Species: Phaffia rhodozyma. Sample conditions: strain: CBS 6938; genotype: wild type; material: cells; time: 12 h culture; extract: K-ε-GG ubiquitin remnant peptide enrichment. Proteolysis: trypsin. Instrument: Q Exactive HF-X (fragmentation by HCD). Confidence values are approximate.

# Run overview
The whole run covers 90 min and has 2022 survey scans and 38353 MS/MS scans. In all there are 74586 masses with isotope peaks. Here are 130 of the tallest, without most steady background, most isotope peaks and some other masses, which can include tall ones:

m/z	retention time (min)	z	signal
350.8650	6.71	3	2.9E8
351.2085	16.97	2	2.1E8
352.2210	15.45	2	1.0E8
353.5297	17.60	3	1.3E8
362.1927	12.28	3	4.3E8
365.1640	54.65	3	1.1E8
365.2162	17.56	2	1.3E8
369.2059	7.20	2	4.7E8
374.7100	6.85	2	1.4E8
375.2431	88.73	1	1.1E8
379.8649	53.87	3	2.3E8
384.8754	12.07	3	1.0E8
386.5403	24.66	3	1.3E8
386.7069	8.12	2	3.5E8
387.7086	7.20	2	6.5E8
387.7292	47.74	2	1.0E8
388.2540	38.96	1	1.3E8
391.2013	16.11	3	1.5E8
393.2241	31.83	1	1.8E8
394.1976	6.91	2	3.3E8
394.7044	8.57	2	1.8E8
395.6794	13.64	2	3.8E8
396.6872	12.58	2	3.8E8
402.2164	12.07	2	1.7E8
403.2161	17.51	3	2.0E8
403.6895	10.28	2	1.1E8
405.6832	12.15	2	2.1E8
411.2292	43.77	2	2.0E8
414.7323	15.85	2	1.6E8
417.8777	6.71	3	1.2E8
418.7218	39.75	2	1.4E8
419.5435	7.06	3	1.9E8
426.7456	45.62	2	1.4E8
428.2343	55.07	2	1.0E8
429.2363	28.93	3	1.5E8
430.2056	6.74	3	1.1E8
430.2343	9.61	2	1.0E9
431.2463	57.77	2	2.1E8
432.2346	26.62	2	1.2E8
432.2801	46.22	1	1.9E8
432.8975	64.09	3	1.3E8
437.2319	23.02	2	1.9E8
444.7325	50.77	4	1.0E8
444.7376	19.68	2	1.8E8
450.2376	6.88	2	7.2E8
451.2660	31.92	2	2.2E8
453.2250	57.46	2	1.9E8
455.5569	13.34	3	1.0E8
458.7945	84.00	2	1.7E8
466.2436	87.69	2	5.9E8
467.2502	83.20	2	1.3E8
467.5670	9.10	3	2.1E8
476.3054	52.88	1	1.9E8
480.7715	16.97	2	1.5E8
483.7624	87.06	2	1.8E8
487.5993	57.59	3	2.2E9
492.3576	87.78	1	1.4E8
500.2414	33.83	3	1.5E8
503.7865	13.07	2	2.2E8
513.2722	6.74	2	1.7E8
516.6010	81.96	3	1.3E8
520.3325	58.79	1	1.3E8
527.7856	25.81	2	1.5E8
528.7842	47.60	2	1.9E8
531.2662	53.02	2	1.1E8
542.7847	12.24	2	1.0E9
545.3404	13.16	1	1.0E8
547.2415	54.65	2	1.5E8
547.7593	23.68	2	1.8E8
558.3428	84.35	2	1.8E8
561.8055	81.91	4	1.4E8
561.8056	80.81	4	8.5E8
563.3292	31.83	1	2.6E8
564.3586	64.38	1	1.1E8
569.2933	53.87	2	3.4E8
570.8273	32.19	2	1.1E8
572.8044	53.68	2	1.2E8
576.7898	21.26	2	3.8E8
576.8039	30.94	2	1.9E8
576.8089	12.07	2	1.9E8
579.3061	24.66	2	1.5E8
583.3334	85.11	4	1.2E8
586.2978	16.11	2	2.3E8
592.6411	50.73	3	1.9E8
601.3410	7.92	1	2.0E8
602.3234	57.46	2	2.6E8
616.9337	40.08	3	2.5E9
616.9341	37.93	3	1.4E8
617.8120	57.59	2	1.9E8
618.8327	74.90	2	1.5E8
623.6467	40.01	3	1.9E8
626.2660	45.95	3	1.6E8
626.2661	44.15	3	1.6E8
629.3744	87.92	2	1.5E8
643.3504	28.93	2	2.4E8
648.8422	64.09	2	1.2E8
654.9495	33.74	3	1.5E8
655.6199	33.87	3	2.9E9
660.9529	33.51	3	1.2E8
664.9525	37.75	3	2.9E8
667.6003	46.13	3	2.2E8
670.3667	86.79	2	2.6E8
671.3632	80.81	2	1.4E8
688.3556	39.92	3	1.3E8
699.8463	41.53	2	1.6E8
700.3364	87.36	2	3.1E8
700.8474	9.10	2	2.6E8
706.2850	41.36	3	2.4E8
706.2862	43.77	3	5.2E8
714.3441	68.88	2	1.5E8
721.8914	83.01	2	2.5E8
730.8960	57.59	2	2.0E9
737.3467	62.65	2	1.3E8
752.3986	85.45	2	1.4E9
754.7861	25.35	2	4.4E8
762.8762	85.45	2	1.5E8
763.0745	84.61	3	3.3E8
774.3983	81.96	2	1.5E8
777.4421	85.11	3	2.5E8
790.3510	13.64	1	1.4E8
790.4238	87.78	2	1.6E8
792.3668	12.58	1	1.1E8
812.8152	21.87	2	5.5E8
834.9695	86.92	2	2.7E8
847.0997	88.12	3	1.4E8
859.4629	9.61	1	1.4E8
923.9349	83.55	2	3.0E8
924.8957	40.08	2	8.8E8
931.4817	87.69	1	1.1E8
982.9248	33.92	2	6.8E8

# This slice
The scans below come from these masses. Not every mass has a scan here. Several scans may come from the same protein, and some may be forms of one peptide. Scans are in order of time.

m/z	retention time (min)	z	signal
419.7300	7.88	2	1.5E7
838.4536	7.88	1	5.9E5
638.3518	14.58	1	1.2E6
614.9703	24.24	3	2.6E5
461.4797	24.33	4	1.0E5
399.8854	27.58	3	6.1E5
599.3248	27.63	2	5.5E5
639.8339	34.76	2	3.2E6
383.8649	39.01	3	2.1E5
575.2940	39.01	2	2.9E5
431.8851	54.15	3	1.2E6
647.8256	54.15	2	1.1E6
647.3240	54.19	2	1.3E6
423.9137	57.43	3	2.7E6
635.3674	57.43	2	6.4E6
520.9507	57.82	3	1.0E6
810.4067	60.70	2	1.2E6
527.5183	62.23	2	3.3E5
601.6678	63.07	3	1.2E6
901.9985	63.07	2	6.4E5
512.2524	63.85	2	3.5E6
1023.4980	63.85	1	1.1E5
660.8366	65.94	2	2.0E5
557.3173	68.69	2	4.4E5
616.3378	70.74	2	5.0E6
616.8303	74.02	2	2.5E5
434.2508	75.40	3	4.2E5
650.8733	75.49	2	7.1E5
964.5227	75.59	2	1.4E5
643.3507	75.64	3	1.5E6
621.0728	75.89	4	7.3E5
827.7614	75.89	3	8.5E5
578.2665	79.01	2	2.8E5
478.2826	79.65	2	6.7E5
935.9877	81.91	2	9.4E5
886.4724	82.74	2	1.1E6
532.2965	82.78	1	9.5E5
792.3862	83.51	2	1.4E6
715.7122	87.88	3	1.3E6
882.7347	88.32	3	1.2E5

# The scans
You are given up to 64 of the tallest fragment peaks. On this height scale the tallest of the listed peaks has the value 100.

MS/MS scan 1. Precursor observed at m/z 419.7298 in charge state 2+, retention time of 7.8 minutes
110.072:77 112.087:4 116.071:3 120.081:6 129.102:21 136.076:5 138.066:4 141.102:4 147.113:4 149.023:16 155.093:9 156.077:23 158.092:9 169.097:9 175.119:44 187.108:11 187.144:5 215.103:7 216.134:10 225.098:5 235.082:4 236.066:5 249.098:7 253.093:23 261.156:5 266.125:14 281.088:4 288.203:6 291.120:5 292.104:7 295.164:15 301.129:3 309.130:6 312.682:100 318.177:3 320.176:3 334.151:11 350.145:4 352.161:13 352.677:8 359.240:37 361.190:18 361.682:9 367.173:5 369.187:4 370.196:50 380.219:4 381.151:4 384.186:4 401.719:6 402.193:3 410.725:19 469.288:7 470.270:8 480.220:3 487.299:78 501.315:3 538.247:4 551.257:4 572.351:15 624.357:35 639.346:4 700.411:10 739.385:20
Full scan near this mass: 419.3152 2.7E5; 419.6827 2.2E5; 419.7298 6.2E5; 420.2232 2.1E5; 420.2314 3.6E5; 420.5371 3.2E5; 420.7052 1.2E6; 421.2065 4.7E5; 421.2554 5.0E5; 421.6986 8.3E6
Rank 1: VDHQAIR (prob. 99%)
Identified fragments: Imm-H (110.072); Imm-R-NH3 (112.087); y1-NH3 (158.092); y1 (175.119); a2 (187.108); b2 (215.103); int. DH-CO (225.098); int. DH (253.093); int. HQ (266.125); y2 (288.203); y5^2 (312.682); b3-H2O (334.151); b3 (352.161); y3 (359.240); y6-H2O^2 (361.190); y6-NH3^2 (361.682); y6^2 (370.196); int. DHQ (381.151); precursor-H2O^2 (410.725); y4-H2O (469.288); y4-NH3 (470.270); b4 (480.220); y4 (487.299); b5 (551.257); y5 (624.357); y6 (739.385)

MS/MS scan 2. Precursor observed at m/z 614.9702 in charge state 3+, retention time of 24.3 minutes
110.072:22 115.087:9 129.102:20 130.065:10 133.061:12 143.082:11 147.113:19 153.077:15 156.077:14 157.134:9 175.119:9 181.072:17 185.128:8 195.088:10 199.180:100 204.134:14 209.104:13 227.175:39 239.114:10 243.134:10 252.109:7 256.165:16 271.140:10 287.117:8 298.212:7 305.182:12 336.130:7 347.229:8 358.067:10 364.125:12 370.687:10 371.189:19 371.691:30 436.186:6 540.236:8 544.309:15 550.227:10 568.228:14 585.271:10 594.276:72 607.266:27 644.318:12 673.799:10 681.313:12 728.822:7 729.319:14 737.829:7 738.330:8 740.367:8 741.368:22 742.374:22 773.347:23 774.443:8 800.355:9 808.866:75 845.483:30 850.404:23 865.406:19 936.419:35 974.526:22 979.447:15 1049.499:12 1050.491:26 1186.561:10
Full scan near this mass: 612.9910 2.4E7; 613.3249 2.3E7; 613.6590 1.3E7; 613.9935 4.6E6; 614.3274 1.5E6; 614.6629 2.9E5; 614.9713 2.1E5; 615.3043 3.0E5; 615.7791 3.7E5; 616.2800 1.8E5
Rank 1: LLAAQC(cam)HIGSK(gg)NC(cam)EK (prob. 99%)
Identified fragments: Imm-H (110.072); y1-H2O (129.102); y1 (147.113); a2 (199.180); b2 (227.175); int. LAA (256.165); int. AAQ (271.140); b3 (298.212); y3 (436.186); y4 (550.227); y9-NH3^2 (585.271); y10^2 (673.799); y11-H2O^2 (728.822); y11-NH3^2 (729.319); y11^2 (737.829); y11^2 M+1 (738.330); y12^2 (773.347); y13-NH3^2 (800.355); y13^2 (808.866); y14^2 (865.406); y7 (936.419); y8 (1049.499); y9 (1186.561)

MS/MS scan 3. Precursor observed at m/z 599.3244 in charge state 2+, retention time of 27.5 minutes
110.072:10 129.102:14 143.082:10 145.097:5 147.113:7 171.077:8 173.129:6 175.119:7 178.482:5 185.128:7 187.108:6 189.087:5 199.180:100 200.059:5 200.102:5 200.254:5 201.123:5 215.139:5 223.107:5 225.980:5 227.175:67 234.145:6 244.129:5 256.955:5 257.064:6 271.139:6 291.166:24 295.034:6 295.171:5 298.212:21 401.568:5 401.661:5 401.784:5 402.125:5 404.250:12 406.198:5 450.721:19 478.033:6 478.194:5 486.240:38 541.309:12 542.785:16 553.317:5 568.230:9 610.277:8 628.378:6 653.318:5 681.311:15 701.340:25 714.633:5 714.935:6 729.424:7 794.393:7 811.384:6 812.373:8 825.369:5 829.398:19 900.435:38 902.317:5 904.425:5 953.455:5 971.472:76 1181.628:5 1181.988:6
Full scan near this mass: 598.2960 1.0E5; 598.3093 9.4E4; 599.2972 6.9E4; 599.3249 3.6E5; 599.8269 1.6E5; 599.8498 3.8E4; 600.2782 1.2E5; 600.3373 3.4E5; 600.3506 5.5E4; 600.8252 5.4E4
Compared with scan 2, this peptide measures about 645.25 Da lighter. Shared peaks include scan 2's b2, b3 and y1. Moved by the same mass, divided by the ion's charge: scan 2's y7 to 291.166 (y3 here), y8 to 404.250 (y4 here), y9 to 541.309 (y5 here), y12^2 to 450.721 (y8^2 here), y13^2 to 486.240 (y9^2 here).
Rank 1: LLAAQC(cam)HIGSK (prob. 99%)
Identified fragments: Imm-H (110.072); y1-H2O (129.102); int. AA (143.082); y1 (147.113); int. LA (185.128); a2 (199.180); int. AQ (200.102); b2 (227.175); y2 (234.145); int. AAQ (271.139); y3 (291.166); b3 (298.212); y4 (404.250); y7-H2O^2 (406.198); y8^2 (450.721); y9^2 (486.240); y5 (541.309); y10^2 (542.785); y6 (701.340); b7 (794.393); y7-H2O (811.384); y7-NH3 (812.373); y7 (829.398); y8 (900.435); y9-H2O (953.455); y9 (971.472)

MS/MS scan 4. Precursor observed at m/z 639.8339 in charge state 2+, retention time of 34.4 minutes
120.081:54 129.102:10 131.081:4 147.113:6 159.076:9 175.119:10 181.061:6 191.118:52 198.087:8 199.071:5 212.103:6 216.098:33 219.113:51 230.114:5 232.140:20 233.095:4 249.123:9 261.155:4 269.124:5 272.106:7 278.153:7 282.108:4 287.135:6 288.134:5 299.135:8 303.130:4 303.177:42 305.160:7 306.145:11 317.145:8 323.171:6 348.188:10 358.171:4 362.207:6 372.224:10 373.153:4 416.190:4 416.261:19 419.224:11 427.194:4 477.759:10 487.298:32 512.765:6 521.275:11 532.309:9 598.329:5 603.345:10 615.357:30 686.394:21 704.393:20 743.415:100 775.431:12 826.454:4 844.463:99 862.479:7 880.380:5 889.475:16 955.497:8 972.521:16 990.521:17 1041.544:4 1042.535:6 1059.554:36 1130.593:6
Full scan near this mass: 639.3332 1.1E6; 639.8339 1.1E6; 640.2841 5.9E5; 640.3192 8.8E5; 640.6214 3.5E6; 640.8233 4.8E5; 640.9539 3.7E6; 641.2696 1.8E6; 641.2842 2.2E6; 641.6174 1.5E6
Rank 1: FASQTGAQAIAGR via the M+1 peak (prob. 99%)
Identified fragments: Imm-F (120.081); int. AS-CO (131.081); int. AS (159.076); y1 (175.119); a2 (191.118); int. SQ-H2O (198.087); int. QT-H2O (212.103); int. SQ (216.098); b2 (219.113); int. QT (230.114); y2 (232.140); int. ASQ-H2O (269.124); a3 (278.153); int. ASQ (287.135); b3-H2O (288.134); int. SQT-H2O (299.135); y3 (303.177); b3 (306.145); int. SQT (317.145); int. QTGA (358.171); b4-H2O (416.190); y4 (416.261); y10-H2O^2 (477.759); y5 (487.298); y11-H2O^2 (521.275); y6-NH3 (598.329); y6 (615.357); y7 (686.394); y8 (743.415); y9-H2O (826.454); y9 (844.463); y10-NH3 (955.497); y10 (972.521); y11-H2O (1041.544); y11-NH3 (1042.535); y11 (1059.554); y12 (1130.593)

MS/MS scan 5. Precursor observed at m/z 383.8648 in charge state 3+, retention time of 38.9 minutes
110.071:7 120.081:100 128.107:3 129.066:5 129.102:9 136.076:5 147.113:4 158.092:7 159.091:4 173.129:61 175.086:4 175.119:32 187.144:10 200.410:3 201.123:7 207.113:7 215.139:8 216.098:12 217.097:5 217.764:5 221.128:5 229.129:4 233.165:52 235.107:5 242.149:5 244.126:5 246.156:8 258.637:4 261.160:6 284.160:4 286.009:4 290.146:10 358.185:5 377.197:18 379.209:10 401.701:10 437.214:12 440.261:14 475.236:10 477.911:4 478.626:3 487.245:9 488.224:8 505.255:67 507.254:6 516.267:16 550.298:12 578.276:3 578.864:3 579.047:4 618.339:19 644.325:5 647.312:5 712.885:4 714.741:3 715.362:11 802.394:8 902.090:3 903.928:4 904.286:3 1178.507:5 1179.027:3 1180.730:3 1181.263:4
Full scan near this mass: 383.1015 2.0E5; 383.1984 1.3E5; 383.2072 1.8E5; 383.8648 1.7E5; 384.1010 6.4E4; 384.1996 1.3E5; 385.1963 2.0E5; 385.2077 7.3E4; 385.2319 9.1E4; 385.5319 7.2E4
Rank 1: TVFSAQHGFR (prob. 99%)
Identified fragments: Imm-H (110.071); Imm-F (120.081); y1-NH3 (158.092); a2 (173.129); y1 (175.119); b2 (201.123); int. FS-CO (207.113); int. FS-H2O (217.097); int. FS (235.107); y4^2 (258.637); y6^2 (358.185); y3 (379.209); y7^2 (401.701); y8^2 (475.236); y4 (516.267); y5 (644.325); y6 (715.362); y7 (802.394)

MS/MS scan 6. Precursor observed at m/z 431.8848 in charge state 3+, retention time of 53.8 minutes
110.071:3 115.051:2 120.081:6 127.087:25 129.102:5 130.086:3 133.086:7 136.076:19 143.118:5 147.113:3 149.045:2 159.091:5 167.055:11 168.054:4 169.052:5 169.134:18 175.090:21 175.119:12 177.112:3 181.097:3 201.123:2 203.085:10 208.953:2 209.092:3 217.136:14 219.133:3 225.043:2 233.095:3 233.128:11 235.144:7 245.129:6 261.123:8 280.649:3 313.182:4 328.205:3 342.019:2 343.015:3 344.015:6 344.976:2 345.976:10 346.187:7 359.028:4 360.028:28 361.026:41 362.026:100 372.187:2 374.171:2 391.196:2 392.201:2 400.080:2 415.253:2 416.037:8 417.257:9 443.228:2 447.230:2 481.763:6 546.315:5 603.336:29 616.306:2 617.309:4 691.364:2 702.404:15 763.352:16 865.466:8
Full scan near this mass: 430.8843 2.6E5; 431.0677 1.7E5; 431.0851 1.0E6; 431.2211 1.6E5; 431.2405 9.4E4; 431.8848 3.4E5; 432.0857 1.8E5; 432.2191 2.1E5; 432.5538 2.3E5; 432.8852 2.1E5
Rank 1: AMEPYVWK(gg)R (prob. 99%)
Identified fragments: Imm-Y (136.076); Imm-W (159.091); a2 (175.090); y1 (175.119); b2 (203.085); y2 (417.257); y6^2 (481.763); y3 (603.336); y4 (702.404); y5 (865.466)

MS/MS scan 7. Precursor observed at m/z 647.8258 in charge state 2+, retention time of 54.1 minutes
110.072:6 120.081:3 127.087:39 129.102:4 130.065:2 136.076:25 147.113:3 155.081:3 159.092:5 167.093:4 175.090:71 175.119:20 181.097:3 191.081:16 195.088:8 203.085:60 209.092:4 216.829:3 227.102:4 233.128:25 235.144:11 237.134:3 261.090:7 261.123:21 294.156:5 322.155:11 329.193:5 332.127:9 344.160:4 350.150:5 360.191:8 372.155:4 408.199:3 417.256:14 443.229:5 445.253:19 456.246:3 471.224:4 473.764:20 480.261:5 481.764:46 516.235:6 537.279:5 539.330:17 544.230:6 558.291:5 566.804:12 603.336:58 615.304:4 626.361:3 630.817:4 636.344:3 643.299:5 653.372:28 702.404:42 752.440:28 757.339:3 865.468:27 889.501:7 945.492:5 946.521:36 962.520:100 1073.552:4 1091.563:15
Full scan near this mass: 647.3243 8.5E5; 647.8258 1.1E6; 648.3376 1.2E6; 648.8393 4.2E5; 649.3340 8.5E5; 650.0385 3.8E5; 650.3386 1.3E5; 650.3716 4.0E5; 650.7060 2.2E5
Rank 1: AMEPYVWK(gg)R via the M+1 peak (prob. 99%)
Identified fragments: Imm-Y (136.076); Imm-W (159.092); a2 (175.090); y1 (175.119); b2 (203.085); int. EP-H2O (209.092); int. EP (227.102); int. PY-CO (233.128); int. ME (261.090); int. PY (261.123); b3 (332.127); int. PYV (360.191); y2 (417.256); y6^2 (481.764); y7-H2O^2 (537.279); y3 (603.336); y4 (702.404); y5 (865.468); y6-NH3 (945.492); y6 (962.520); y7-H2O (1073.552); y7 (1091.563)

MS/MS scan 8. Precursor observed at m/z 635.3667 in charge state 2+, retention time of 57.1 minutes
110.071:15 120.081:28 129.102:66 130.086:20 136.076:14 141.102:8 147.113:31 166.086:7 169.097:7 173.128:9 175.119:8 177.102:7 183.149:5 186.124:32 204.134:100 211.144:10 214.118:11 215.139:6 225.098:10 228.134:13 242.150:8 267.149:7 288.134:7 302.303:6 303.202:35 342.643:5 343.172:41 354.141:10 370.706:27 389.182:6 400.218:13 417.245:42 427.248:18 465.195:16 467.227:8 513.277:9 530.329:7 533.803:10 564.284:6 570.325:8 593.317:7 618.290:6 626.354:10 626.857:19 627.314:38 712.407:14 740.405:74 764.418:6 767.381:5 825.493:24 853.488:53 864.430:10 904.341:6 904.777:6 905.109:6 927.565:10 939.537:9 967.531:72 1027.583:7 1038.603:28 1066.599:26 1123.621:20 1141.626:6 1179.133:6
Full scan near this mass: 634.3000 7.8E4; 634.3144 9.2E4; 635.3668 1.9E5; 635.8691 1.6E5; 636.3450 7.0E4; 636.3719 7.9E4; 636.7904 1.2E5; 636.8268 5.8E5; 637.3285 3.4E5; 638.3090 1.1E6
Rank 1: RADGINLINVGK (prob. 99%)
Identified fragments: y1-H2O (129.102); y1-NH3 (130.086); y1 (147.113); y2-H2O (186.124); y2 (204.134); int. NV (214.118); int. IN (228.134); y3 (303.202); b3 (343.172); b7^2 (370.706); y4-NH3 (400.218); y4 (417.245); b8^2 (427.248); b5 (513.277); y5 (530.329); b10^2 (533.803); precursor-NH3^2 (626.857); b6 (627.314); a7 (712.407); b7 (740.405); a8 (825.493); b8 (853.488); y9 (927.565); a9 (939.537); b9 (967.531); a10 (1038.603); b10 (1066.599); b11 (1123.621)

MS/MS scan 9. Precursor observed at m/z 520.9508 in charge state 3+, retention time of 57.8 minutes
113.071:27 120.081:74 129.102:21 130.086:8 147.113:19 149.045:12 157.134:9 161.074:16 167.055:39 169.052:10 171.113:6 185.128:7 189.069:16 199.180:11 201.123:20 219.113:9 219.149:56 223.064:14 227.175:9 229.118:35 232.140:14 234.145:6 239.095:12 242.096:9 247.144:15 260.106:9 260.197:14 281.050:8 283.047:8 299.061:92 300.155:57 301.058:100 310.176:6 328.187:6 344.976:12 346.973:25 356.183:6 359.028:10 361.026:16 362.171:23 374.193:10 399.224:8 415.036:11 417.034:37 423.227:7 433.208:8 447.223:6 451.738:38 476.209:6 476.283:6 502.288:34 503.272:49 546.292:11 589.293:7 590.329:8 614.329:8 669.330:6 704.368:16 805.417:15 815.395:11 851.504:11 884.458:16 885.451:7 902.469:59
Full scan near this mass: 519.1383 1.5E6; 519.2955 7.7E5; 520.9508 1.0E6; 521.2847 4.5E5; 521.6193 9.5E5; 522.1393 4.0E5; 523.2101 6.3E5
Rank 1: FVDIAIPTNNK(gg)SK (prob. 99%)
Identified fragments: Imm-F (120.081); y1-H2O (129.102); y1-NH3 (130.086); y1 (147.113); a2 (219.149); y2 (234.145); b2 (247.144); int. DIA (300.155); int. VDI (328.187); b3 (362.171); int. VDIA (399.224); y7^2 (451.738); y3 (476.283); b5 (546.292); y4 (590.329); int. PTNNK(gg) (669.330); y5 (704.368); y6 (805.417); y7-H2O (884.458); y7 (902.469)

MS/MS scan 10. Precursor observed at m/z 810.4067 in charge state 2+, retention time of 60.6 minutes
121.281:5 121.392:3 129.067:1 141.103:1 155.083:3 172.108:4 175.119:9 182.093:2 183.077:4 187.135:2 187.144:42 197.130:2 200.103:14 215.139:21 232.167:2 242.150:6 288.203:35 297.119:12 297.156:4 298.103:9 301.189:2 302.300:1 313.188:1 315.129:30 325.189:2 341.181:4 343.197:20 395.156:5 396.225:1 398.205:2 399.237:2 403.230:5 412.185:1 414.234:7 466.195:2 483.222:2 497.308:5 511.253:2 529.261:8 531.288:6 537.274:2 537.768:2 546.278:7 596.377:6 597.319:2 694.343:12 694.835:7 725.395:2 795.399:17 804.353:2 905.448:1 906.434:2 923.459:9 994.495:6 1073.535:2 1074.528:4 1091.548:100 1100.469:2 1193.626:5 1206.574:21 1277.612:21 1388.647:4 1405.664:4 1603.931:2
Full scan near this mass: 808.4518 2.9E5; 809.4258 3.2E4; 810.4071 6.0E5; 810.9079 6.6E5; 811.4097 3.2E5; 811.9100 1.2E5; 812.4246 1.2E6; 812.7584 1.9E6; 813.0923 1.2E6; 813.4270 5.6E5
Rank 1: TLQADPAQTYQDIR (prob. 99%)
Identified fragments: int. QA-CO (172.108); y1 (175.119); a2 (187.144); b2-H2O (197.130); int. QA (200.103); b2 (215.139); int. LQ (242.150); y2 (288.203); int. PAQ (297.156); int. LQA (313.188); int. QAD (315.129); b3-H2O (325.189); b3 (343.197); b4-H2O (396.225); int. PAQT (398.205); y3 (403.230); int. QADP (412.185); b4 (414.234); b5-H2O (511.253); b5 (529.261); y4 (531.288); y9-H2O^2 (537.274); y9-NH3^2 (537.768); y9^2 (546.278); y6 (795.399); y7-H2O (905.448); y7-NH3 (906.434); y7 (923.459); y8 (994.495); y9-H2O (1073.535); y9-NH3 (1074.528); y9 (1091.548); y10 (1206.574); y11 (1277.612); y12-NH3 (1388.647); y12 (1405.664)

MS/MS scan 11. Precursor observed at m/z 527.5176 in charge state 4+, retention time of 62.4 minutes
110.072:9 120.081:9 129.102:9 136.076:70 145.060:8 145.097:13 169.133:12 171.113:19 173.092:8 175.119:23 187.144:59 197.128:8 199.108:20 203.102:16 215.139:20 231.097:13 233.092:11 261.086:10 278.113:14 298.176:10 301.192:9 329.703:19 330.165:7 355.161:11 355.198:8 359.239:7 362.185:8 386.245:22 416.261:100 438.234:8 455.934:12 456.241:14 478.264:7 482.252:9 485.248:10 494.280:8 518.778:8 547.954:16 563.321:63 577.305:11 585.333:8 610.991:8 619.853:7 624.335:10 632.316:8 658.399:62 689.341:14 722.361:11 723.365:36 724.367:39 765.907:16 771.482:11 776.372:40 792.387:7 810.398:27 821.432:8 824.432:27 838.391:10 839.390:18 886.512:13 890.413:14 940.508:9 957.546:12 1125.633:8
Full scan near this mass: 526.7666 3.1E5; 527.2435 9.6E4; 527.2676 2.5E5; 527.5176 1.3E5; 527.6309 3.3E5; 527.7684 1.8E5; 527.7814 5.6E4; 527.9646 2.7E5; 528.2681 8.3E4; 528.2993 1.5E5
Rank 1: GSMTAQYEHTILLRPTC(cam)K via the M+1 peak (prob. 50%)
Identified fragments: Imm-H (110.072); y1-H2O (129.102); Imm-Y (136.076); b2 (145.060); y14^3 (577.305); y15^3 (610.991); y10^2 (619.853); y12^2 (765.907)

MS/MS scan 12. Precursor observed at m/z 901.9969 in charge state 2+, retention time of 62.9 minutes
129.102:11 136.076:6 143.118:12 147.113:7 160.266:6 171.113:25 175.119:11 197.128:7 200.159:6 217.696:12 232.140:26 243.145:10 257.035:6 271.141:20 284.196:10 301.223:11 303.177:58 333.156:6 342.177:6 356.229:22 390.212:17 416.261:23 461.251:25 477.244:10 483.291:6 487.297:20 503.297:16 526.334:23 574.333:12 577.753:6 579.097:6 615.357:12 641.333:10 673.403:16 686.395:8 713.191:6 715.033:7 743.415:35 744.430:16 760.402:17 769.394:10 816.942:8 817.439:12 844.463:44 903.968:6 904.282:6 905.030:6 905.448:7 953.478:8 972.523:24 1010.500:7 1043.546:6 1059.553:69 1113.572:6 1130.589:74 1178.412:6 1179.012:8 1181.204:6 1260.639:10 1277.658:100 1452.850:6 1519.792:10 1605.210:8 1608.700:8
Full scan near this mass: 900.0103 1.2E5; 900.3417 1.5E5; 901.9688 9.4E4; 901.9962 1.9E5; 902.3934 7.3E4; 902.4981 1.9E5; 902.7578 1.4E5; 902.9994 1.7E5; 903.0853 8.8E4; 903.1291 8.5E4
Rank 1: AVLK(gg)FASQTGAQAIAGR (prob. 99%)
Identified fragments: a2 (143.118); b2 (171.113); y1 (175.119); y2 (232.140); int. AQA (271.141); b3 (284.196); y3 (303.177); int. LK(gg) (356.229); int. K(gg)F (390.212); y4 (416.261); int. K(gg)FA (461.251); y5 (487.297); int. LK(gg)F (503.297); b4 (526.334); int. LK(gg)FA (574.333); y6 (615.357); b5 (673.403); y7 (686.395); y8 (743.415); y14^2 (760.402); y15^2 (816.942); y15^2 M+1 (817.439); y9 (844.463); y10 (972.523); b9-NH3 (1043.546); y11 (1059.553); y12-NH3 (1113.572); y12 (1130.589); y13-NH3 (1260.639); y13 (1277.658); y14 (1519.792)

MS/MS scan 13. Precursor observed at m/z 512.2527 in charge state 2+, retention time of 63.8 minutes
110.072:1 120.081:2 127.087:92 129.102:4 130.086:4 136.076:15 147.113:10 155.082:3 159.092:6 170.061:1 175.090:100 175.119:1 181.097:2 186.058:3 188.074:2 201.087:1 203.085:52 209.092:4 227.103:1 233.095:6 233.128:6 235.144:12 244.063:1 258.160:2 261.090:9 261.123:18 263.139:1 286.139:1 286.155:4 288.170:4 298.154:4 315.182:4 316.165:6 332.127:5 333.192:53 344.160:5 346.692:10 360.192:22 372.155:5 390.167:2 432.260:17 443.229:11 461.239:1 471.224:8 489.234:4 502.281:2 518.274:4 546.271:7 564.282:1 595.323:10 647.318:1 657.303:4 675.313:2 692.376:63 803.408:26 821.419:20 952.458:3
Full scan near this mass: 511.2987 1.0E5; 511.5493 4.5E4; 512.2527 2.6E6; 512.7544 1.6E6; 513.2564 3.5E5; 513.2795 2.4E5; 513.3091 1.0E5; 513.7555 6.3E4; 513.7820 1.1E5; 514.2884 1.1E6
Compared with scan 6, the neutral mass is about 270.14 Da lighter. The peaks in common include scan 6's b2. Shifted by that mass, divided by the ion's charge: scan 6's y2 to 147.113 (y1 here), y3 to 333.192 (y2 here), y4 to 432.260 (y3 here), y5 to 595.323 (y4 here), y6^2 to 346.692 (y5^2 here).
Rank 1: AMEPYVWK (prob. 99%)
Identified fragments: y1-H2O (129.102); y1-NH3 (130.086); Imm-Y (136.076); y1 (147.113); Imm-W (159.092); a2 (175.090); b2 (203.085); int. EP-H2O (209.092); int. EP (227.103); int. ME-CO (233.095); int. PY-CO (233.128); int. YV-CO (235.144); int. VW-CO (258.160); int. ME (261.090); int. PY (261.123); int. YV (263.139); int. VW (286.155); y2-H2O (315.182); y2-NH3 (316.165); b3 (332.127); y2 (333.192); y5^2 (346.692); int. PYV (360.192); int. EPY-H2O (372.155); int. EPY (390.167); y3 (432.260); int. EPYV (489.234); int. PYVW (546.271); y4 (595.323); y5 (692.376); y6-H2O (803.408); y6 (821.419); y7 (952.458)

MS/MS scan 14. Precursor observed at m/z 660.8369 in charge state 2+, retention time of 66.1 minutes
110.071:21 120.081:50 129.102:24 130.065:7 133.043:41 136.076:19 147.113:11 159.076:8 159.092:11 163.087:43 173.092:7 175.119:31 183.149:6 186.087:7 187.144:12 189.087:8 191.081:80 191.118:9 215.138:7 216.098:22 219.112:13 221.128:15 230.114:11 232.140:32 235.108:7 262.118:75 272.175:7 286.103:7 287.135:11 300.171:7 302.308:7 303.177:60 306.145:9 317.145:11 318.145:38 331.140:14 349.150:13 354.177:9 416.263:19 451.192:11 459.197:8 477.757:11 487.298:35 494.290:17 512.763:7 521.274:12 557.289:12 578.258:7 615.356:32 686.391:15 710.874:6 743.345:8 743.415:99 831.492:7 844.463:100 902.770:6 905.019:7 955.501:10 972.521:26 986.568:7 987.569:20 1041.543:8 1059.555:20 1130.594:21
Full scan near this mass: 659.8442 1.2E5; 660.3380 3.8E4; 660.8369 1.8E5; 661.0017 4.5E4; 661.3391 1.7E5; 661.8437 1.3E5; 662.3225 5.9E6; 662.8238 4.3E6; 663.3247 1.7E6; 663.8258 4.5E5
Relative to scan 12, the neutral mass is about 482.32 Da lighter. Recurring here: that scan's y5, y6, y7, y8, y9, y10, y11 and y12. Shifted by that mass: that scan's b5 to 191.081 (b1 here).
Rank 1: (carb)-FASQTGAQAIAGR (prob. 90%)
Identified fragments: Imm-F (120.081); int. AS (159.076); a1 (163.087); y1 (175.119); b1 (191.081); int. SQ (216.098); int. QT (230.114); y2 (232.140); b2 (262.118); int. ASQ (287.135); y3 (303.177); int. SQT (317.145); b3-H2O (331.140); b3 (349.150); y4 (416.263); b4-H2O (459.197); y10-H2O^2 (477.757); y5 (487.298); y11-H2O^2 (521.274); y12-NH3^2 (557.289); b5 (578.258); y6 (615.356); y7 (686.391); y8 (743.415); y9 (844.463); y10-NH3 (955.501); y10 (972.521); y11-H2O (1041.543); y11 (1059.555); y12 (1130.594)

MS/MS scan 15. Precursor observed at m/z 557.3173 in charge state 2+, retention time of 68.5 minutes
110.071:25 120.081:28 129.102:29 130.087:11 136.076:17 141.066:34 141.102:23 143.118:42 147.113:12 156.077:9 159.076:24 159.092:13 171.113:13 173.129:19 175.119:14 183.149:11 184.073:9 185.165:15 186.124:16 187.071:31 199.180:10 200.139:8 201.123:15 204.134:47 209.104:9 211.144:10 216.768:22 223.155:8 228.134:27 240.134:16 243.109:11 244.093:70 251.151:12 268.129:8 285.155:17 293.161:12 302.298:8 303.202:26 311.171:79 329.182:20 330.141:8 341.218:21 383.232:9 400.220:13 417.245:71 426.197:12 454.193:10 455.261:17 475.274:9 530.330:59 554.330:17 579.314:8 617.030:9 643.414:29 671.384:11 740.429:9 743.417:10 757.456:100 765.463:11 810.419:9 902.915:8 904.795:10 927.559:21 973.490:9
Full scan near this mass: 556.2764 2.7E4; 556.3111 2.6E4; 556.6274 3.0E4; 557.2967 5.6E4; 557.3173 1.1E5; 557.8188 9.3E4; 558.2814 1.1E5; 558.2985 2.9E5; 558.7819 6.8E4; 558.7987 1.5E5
Relative to scan 8, the neutral mass is about 156.10 Da lighter. Shared peaks include that scan's y1, y2, y3, y4, y5 and y9. Shifted by that mass: scan 8's b3 to 187.071 (b2 here).
Rank 1: ADGINLINVGK (prob. 99%)
Identified fragments: y1-H2O (129.102); y1-NH3 (130.087); int. GI-CO (143.118); y1 (147.113); a2 (159.076); int. GI (171.113); y2-H2O (186.124); b2 (187.071); int. IN-CO (200.139); y2 (204.134); int. IN (228.134); b3 (244.093); int. GIN (285.155); y3 (303.202); int. INL (341.218); y4-NH3 (400.220); y4 (417.245); b5-NH3 (454.193); int. NLIN (455.261); y5 (530.330); y6 (643.414); y7-NH3 (740.429); y7 (757.456); y9 (927.559)

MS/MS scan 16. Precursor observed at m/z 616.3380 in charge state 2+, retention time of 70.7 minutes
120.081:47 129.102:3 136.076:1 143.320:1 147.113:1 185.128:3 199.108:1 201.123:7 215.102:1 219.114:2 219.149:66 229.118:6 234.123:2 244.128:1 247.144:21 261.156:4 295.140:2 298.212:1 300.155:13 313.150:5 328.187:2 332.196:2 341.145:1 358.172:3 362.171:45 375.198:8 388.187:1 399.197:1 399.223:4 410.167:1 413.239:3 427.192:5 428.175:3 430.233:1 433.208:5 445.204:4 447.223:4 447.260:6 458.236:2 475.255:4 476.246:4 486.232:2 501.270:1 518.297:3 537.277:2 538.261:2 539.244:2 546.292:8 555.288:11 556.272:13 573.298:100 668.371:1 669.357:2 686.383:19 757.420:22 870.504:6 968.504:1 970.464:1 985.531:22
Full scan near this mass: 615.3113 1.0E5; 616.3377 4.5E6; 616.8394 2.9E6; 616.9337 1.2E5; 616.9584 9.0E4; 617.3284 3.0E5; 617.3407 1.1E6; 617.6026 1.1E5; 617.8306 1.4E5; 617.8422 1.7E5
Against scan 9, this peptide measures about 329.17 Da lighter. Shared peaks include scan 9's b2, b3, b5 and y1. Moved by the same mass: that scan's y4 to 261.156 (y2 here), y5 to 375.198 (y3 here), y6 to 476.246 (y4 here), y7 to 573.298 (y5 here).
Rank 1: FVDIAIPTNNK (prob. 99%)
Identified fragments: Imm-F (120.081); y1-H2O (129.102); y1 (147.113); int. IA (185.128); int. PT (199.108); int. DI-CO (201.123); int. VD (215.102); a2 (219.149); int. DI (229.118); y2-NH3 (244.128); b2 (247.144); y2 (261.156); int. PTN-H2O (295.140); int. IAI (298.212); int. DIA (300.155); int. PTN (313.150); int. VDI (328.187); y3-NH3 (358.172); b3 (362.171); y3 (375.198); int. VDIA (399.223); int. DIAI (413.239); int. PTNN (427.192); a4 (447.260); y4-H2O (458.236); b4 (475.255); y4 (476.246); a5 (518.297); b5 (546.292); y5-H2O (555.288); y5-NH3 (556.272); y5 (573.298); y6-H2O (668.371); y6-NH3 (669.357); y6 (686.383); y7 (757.420); y8 (870.504); y9-NH3 (968.504); y9 (985.531)

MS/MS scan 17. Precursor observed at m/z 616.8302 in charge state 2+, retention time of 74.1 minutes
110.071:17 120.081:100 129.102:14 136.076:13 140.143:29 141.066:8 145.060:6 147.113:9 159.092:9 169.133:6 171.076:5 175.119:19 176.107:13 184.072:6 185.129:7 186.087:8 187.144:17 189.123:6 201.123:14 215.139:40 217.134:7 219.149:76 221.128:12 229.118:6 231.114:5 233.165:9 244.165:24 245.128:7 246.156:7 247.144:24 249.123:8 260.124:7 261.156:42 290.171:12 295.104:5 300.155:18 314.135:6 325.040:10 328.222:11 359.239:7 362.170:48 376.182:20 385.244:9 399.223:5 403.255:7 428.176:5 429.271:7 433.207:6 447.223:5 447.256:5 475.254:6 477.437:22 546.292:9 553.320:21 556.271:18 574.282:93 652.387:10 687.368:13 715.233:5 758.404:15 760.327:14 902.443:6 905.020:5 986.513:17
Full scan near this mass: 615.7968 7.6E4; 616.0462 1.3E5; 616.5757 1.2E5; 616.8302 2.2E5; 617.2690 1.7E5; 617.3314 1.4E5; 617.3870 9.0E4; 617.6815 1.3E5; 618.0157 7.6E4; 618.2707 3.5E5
Compared with scan 16, this peptide measures about 0.98 Da heavier. Recurring here: scan 16's b2, b3, b4, b5, y1 and y2. Moved by the same mass: scan 16's y3 to 376.182, y5 to 574.282, y6 to 687.368, y7 to 758.404, y9 to 986.513.
Rank 1: FVDIAIPTN(deam)NK (prob. 95%)
Identified fragments: Imm-F (120.081); y1-H2O (129.102); y1 (147.113); int. IA (185.129); int. DI-CO (201.123); a2 (219.149); int. DI (229.118); b2 (247.144); y2 (261.156); int. DIA (300.155); int. PTN(deam) (314.135); b3 (362.170); y3 (376.182); int. VDIA (399.223); int. PTN(deam)N (428.176); b4 (475.254); b5 (546.292); y5-H2O (556.271); y5 (574.282); y6 (687.368); y7 (758.404); y9 (986.513)

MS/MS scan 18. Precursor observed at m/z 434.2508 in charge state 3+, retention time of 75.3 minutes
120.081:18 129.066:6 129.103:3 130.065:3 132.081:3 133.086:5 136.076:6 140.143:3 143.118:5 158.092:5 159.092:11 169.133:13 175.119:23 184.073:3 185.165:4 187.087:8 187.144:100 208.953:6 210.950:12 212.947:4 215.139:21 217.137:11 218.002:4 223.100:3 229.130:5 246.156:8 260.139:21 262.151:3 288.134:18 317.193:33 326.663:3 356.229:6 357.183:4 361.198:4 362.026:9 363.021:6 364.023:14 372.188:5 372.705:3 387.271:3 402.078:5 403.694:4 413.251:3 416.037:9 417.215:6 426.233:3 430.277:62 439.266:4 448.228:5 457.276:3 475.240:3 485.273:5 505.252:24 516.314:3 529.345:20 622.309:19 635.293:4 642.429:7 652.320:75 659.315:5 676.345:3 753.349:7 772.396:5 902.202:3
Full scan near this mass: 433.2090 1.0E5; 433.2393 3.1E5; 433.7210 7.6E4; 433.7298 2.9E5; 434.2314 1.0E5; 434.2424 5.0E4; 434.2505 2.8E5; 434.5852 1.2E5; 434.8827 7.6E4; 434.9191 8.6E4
Rank 1: TWEK(gg)LVLAAR (prob. 99%)
Identified fragments: y1-NH3 (158.092); Imm-W (159.092); y1 (175.119); y2-NH3 (229.130); y2 (246.156); a2 (260.139); b2 (288.134); y3 (317.193); y4-NH3 (413.251); y4 (430.277); int. EK(gg)L (485.273); y5 (529.345); y6 (642.429); b4 (659.315); b5 (772.396)

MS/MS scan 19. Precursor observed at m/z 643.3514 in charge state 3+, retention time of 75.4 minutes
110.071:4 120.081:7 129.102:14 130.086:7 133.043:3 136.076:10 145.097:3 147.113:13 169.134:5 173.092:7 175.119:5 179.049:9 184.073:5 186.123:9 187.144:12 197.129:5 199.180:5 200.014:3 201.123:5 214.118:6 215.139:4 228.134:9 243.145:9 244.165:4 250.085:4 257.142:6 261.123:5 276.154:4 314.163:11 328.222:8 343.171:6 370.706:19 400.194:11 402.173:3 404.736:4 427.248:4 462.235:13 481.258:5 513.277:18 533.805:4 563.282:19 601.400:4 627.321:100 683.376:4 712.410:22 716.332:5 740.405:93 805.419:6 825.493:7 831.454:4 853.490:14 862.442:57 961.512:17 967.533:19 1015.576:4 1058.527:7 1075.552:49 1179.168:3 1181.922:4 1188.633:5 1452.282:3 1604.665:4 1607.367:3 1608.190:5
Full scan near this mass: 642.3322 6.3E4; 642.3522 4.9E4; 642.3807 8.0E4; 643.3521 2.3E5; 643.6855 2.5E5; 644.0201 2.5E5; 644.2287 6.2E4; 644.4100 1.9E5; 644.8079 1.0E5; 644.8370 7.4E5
Relative to scan 8, the neutral mass is about 658.31 Da heavier. Shared peaks include scan 8's b6, b7, b7^2, b8, b8^2, b9, b10^2 and y1. Moved by the same mass: that scan's y2 to 862.442 (y6 here), y3 to 961.512 (y7 here), y4 to 1075.552 (y8 here), y5 to 1188.633 (y9 here).
Rank 1: RADGINLINVGK(gg)TWEK (prob. 99%)
Identified fragments: y1-H2O (129.102); y1-NH3 (130.086); y1 (147.113); int. NV-CO (186.123); int. NV (214.118); int. IN (228.134); b5^2 (257.142); y2 (276.154); b6^2 (314.163); b3 (343.171); b7^2 (370.706); b4 (400.194); b8^2 (427.248); y3 (462.235); y7^2 (481.258); b5 (513.277); b10^2 (533.805); y4 (563.282); b6 (627.321); a7 (712.410); b7 (740.405); y5 (805.419); a8 (825.493); b8 (853.490); y6 (862.442); y7 (961.512); b9 (967.533); y8-NH3 (1058.527); y8 (1075.552); y9 (1188.633)

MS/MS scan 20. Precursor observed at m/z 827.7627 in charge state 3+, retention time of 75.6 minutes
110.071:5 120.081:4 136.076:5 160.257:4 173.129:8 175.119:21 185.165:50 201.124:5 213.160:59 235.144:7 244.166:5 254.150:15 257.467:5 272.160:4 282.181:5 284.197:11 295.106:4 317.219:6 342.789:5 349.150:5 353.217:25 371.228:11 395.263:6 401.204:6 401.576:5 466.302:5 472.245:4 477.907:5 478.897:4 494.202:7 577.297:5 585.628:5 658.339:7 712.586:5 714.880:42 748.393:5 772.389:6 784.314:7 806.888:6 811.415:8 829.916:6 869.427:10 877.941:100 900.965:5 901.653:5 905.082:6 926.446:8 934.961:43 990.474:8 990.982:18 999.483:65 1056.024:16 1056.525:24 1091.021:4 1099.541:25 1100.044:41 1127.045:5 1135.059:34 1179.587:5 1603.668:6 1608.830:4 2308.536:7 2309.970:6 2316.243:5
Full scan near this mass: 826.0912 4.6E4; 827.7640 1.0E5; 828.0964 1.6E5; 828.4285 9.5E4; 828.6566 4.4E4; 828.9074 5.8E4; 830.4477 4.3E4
Rank 1: VLASIENPNDIC(cam)VISARPYGHR (prob. 99%)
Identified fragments: Imm-H (110.071); Imm-Y (136.076); int. SI-CO (173.129); y1 (175.119); a2 (185.165); int. SI (201.124); b2 (213.160); int. LAS-H2O (254.150); int. LAS (272.160); b3 (284.197); b4-H2O (353.217); b4 (371.228); int. ASIE (401.204); b5-H2O (466.302); y8^2 (472.245); y11^2 (658.339); y12^2 (714.880); y13^2 (772.389); y15-NH3^2 (869.427); y15^2 (877.941); y16^2 (934.961); y17-H2O^2 (990.474); y17-H2O^2 M+1 (990.982); y17^2 (999.483); y18^2 (1056.024); y18^2 M+1 (1056.525); y19-NH3^2 (1091.021); y19^2 (1099.541); y19^2 M+1 (1100.044); y20^2 (1135.059)

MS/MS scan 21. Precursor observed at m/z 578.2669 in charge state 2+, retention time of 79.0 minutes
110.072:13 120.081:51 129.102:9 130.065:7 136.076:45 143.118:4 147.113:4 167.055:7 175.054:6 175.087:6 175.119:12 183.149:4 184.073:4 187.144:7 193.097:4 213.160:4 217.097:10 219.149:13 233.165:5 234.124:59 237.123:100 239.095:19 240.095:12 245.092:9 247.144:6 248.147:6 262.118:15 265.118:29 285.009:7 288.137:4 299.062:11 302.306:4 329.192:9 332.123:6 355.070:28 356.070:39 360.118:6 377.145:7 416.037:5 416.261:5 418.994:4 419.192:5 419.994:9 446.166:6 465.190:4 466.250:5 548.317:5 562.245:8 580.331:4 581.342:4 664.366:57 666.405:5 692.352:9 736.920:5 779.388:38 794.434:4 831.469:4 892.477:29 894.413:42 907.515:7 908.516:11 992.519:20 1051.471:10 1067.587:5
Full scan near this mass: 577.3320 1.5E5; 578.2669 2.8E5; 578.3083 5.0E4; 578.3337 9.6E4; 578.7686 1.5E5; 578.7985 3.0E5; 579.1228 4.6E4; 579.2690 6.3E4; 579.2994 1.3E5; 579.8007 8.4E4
Rank 1: NFDSLPFC(cam)R (prob. 75%)
Identified fragments: Imm-F (120.081); y1 (175.119); a2 (234.124); b2-NH3 (245.092); b2 (262.118); b3-NH3 (360.118); b3 (377.145); b4-H2O (446.166); y3-NH3 (465.190); y4-NH3 (562.245); y5 (692.352); y6 (779.388); y7 (894.413)

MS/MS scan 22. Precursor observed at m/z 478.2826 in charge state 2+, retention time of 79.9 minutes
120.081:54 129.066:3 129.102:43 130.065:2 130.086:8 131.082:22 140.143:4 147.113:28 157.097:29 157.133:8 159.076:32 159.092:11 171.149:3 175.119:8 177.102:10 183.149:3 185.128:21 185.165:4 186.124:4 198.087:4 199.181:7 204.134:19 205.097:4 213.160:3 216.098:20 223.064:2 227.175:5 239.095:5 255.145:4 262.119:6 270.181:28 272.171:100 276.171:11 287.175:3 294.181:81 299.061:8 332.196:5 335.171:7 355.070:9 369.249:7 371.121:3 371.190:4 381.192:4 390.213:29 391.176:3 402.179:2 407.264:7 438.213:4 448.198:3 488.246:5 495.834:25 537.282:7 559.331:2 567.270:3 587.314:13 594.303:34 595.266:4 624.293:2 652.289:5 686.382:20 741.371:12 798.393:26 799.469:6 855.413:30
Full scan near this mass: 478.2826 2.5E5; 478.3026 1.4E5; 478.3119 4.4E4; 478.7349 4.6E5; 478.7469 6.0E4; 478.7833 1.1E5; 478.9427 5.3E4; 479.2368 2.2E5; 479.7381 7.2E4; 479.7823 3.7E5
Rank 1: (carb)-IIVVTDPR (prob. 90%)
Identified fragments: a1 (129.102); b1 (157.097); y1 (175.119); y2-NH3 (255.145); b2 (270.181); y2 (272.171); b3 (369.249); y4 (488.246); y5 (587.314); y6 (686.382); y7 (799.469)

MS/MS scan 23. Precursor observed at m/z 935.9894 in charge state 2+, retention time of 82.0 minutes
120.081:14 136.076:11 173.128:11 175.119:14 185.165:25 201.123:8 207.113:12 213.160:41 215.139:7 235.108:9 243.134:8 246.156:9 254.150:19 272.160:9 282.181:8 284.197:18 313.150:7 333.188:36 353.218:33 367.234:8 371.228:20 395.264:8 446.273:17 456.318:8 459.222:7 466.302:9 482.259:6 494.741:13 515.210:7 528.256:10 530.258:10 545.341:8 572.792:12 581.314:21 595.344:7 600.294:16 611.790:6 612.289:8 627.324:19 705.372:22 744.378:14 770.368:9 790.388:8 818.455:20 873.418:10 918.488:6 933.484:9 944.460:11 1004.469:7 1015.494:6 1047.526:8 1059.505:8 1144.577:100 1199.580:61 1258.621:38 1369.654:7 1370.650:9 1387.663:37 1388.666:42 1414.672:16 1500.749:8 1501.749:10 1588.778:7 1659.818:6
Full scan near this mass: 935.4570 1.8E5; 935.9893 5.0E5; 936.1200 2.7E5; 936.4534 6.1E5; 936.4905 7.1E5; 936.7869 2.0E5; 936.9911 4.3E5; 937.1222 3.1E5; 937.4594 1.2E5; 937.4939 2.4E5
Relative to scan 20, the neutral mass is about 610.30 Da lighter. The peaks in common include scan 20's b2, b3, b4 and y1. Shifted by that mass, divided by the ion's charge: scan 20's y15^2 to 572.792 (y10^2 here).
Rank 1: VLASIENPNDIC(cam)VISAR (prob. 99%)
Identified fragments: int. SI-CO (173.128); y1 (175.119); a2 (185.165); int. SI (201.123); b2 (213.160); int. IE-CO (215.139); int. IE (243.134); y2 (246.156); int. LAS-H2O (254.150); int. LAS (272.160); b3 (284.197); y3 (333.188); b4-H2O (353.218); b4 (371.228); y4 (446.273); b5-H2O (466.302); y5 (545.341); y10^2 (572.792); b6-H2O (595.344); y6 (705.372); y7 (818.455); y8 (933.484); y9 (1047.526); y10 (1144.577); y11 (1258.621); y12-H2O (1369.654); y12-H2O M+1 (1370.650); y12 (1387.663); y12 M+1 (1388.666); y13 (1500.749); y13 M+1 (1501.749)

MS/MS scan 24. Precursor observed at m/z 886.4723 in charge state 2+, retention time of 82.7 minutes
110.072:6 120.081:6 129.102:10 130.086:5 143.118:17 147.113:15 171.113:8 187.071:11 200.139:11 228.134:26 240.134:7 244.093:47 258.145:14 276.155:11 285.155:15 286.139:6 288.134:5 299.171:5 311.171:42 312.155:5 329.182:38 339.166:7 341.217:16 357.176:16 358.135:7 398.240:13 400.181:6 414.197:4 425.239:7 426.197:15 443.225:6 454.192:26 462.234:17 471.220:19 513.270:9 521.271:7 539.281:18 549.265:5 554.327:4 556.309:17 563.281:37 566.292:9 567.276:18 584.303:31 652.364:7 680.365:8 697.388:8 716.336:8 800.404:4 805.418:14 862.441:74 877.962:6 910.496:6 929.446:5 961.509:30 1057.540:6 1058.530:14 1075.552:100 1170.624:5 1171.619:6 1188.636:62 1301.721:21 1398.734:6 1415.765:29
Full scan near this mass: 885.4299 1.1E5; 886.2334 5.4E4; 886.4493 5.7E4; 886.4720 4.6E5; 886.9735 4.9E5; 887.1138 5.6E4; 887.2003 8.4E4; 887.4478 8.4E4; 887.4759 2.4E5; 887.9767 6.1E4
Relative to scan 19, this peptide measures about 156.10 Da lighter. Shared peaks include that scan's y2, y3, y4, y5, y6, y7, y8 and y9. Shifted by that mass: that scan's b3 to 187.071 (b2 here), b4 to 244.093 (b3 here), b5 to 357.176 (b4 here), b6 to 471.220 (b5 here), b7 to 584.303 (b6 here).
Rank 1: ADGINLINVGK(gg)TWEK (prob. 99%)
Identified fragments: y1-H2O (129.102); y1-NH3 (130.086); int. GI-CO (143.118); y1 (147.113); int. GI (171.113); b2 (187.071); int. IN-CO (200.139); int. IN (228.134); b3 (244.093); y2-H2O (258.145); y2 (276.155); int. GIN (285.155); int. DGI (286.139); int. TW (288.134); a4 (329.182); b4-H2O (339.166); int. INL (341.217); b4 (357.176); int. GINL (398.240); int. DGIN (400.181); a5 (443.225); b5-NH3 (454.192); y3 (462.234); b5 (471.220); a6 (556.309); y4 (563.281); b6-H2O (566.292); b6-NH3 (567.276); b6 (584.303); b7-NH3 (680.365); b7 (697.388); y5 (805.418); y6 (862.441); precursor-NH3^2 (877.962); b9 (910.496); y7 (961.509); y8-H2O (1057.540); y8-NH3 (1058.530); y8 (1075.552); y9-H2O (1170.624); y9-NH3 (1171.619); y9 (1188.636); y10 (1301.721); y11-NH3 (1398.734); y11 (1415.765)

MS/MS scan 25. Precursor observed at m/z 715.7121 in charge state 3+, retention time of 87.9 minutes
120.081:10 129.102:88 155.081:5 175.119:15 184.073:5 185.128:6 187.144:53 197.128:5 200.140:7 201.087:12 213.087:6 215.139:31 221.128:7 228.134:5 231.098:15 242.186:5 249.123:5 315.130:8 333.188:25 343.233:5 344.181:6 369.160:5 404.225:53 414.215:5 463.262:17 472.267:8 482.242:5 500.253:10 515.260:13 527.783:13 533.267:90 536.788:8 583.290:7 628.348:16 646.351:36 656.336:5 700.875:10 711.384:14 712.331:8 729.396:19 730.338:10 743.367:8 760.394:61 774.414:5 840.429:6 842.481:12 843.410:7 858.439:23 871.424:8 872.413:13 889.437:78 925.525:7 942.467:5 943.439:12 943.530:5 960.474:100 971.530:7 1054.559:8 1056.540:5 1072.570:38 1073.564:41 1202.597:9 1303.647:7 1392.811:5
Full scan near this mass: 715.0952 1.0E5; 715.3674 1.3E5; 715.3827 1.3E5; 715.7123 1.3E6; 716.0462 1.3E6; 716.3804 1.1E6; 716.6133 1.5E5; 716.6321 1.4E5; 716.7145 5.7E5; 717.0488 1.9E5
Rank 1: TIKPGMTLTEIAENIEAGTR (prob. 99%)
Identified fragments: int. PG (155.081); y1 (175.119); int. IA (185.128); a2 (187.144); b2-H2O (197.128); int. NI-CO (200.140); int. AE (201.087); int. TE-H2O (213.087); b2 (215.139); int. NI (228.134); int. TE (231.098); int. IK (242.186); int. AEN (315.130); y3 (333.188); b3 (343.233); int. LTE (344.181); y4 (404.225); int. KPGM (414.215); b9-H2O^2 (463.262); b9^2 (472.267); int. PGMTL (500.253); y5-H2O (515.260); b10-H2O^2 (527.783); y5 (533.267); b10^2 (536.788); b6 (628.348); y6 (646.351); b7-H2O (711.384); b7 (729.396); y7-NH3 (743.367); y7 (760.394); b8 (842.481); y8-H2O (871.424); y8-NH3 (872.413); y8 (889.437); b9-H2O (925.525); y9-H2O (942.467); y9-NH3 (943.439); b9 (943.530); y9 (960.474); b10-H2O (1054.559); y10-NH3 (1056.540); b10 (1072.570); y10 (1073.564); y11 (1202.597); y12 (1303.647)

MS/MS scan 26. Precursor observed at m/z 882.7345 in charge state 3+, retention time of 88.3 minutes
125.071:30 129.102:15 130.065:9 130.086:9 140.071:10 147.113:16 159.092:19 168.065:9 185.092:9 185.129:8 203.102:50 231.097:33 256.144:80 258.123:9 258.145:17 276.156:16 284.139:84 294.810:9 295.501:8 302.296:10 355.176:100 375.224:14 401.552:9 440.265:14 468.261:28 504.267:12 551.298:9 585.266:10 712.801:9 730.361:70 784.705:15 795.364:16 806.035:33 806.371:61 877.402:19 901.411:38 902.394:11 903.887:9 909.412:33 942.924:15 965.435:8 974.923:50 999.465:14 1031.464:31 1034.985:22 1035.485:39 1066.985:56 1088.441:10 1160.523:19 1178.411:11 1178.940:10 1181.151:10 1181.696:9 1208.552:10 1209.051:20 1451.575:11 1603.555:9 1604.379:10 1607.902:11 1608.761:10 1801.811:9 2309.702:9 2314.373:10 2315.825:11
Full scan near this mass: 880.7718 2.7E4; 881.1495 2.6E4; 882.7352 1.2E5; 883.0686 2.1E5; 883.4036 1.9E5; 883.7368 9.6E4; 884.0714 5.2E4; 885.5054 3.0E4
Rank 1: TEPWAIM(ox)PDMFFYRDPEEVEK (prob. 99%)
Identified fragments: y1-H2O (129.102); y1-NH3 (130.086); y1 (147.113); Imm-W (159.092); a2 (203.102); b2 (231.097); y2-H2O (258.145); y2 (276.156); int. PWA (355.176); y3 (375.224); int. PWAI (468.261); y4 (504.267); b5 (585.266); y6 (730.361); y12^2 (795.364); y19^3 (806.035); y19^3 M+1 (806.371); b14^2 (901.411); y15-CH4SO^2 (942.924); y15^2 (974.923); y16-CH4SO^2 (999.465); y16^2 (1031.464); y17-CH4SO^2 (1034.985); y17-CH4SO^2 M+1 (1035.485); y17^2 (1066.985); y19^2 (1208.552); y19^2 M+1 (1209.051); b14 (1801.811)

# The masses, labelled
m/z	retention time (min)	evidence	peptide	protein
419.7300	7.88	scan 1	VDHQAIR	RPS0
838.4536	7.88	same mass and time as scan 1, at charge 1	VDHQAIR	RPS0
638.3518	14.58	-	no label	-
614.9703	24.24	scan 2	LLAAQC(cam)HIGSK(gg)NC(cam)EK	RPS0
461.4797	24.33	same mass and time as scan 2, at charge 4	LLAAQC(cam)HIGSK(gg)NC(cam)EK	RPS0
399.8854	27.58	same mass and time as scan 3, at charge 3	LLAAQC(cam)HIGSK	RPS0
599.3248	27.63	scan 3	LLAAQC(cam)HIGSK	RPS0
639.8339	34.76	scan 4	FASQTGAQAIAGR via the M+1 peak	RPS0
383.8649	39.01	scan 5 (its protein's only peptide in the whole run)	TVFSAQHGFR	LIM-domain binding protein/SEUSS (A0A0F7SY18) (rests on one peptide)
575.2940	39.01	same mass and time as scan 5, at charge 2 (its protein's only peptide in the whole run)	TVFSAQHGFR	LIM-domain binding protein/SEUSS (A0A0F7SY18) (rests on one peptide)
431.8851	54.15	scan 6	AMEPYVWK(gg)R	RPS0
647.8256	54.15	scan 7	AMEPYVWK(gg)R via the M+1 peak	RPS0
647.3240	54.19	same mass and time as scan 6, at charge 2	AMEPYVWK(gg)R	RPS0
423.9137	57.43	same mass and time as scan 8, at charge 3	RADGINLINVGK	RPS0
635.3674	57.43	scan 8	RADGINLINVGK	RPS0
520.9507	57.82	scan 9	FVDIAIPTNNK(gg)SK	RPS0
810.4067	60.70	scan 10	TLQADPAQTYQDIR	Methionine aminopeptidase 2 (A0A0F7SS69)
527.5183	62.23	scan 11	GSMTAQYEHTILLRPTC(cam)K via the M+1 peak (only a guess)	Methionine aminopeptidase 2 (A0A0F7SS69), if the peptide is right
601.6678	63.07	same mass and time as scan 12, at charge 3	AVLK(gg)FASQTGAQAIAGR	RPS0
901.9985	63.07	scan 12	AVLK(gg)FASQTGAQAIAGR	RPS0
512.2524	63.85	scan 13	AMEPYVWK	RPS0
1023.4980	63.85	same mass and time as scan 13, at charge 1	AMEPYVWK	RPS0
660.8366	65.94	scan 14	(carb)-FASQTGAQAIAGR	RPS0
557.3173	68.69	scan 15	ADGINLINVGK	RPS0
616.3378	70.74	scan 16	FVDIAIPTNNK	RPS0
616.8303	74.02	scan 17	FVDIAIPTN(deam)NK	RPS0
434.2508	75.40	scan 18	TWEK(gg)LVLAAR	RPS0
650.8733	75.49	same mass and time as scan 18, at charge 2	TWEK(gg)LVLAAR	RPS0
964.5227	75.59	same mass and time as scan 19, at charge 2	RADGINLINVGK(gg)TWEK	RPS0
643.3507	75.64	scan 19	RADGINLINVGK(gg)TWEK	RPS0
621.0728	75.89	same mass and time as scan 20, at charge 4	VLASIENPNDIC(cam)VISARPYGHR	RPS0
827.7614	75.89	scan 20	VLASIENPNDIC(cam)VISARPYGHR	RPS0
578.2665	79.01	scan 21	NFDSLPFC(cam)R (uncertain)	Methionine aminopeptidase 2 (A0A0F7SS69), if the peptide is right
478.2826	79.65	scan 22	(carb)-IIVVTDPR	RPS0
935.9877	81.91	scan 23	VLASIENPNDIC(cam)VISAR	RPS0
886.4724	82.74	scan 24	ADGINLINVGK(gg)TWEK	RPS0
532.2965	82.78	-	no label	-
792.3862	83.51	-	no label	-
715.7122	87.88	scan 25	TIKPGMTLTEIAENIEAGTR	Methionine aminopeptidase 2 (A0A0F7SS69)
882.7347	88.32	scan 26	TEPWAIM(ox)PDMFFYRDPEEVEK	RPS0

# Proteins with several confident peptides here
- Scans 1, 2, 3, 4, 6, 7, 8, 9, 12, 13, 14, 15, 16, 17, 18, 19, 20, 22, 23, 24 and 26: 18 peptides of Small ribosomal subunit protein uS2 (RPS0, A0A0F7SN32, Phaffia rhodozyma). These scans cover residues 20-104, 123-137, 158-170 and 194-214 of its 294 residues.
- Scans 10 and 25: 2 peptides of Methionine aminopeptidase 2 (A0A0F7SS69, Phaffia rhodozyma). These scans cover residues 82-95 and 111-130 of its 403 residues. Scans 11 and 21 may belong here too.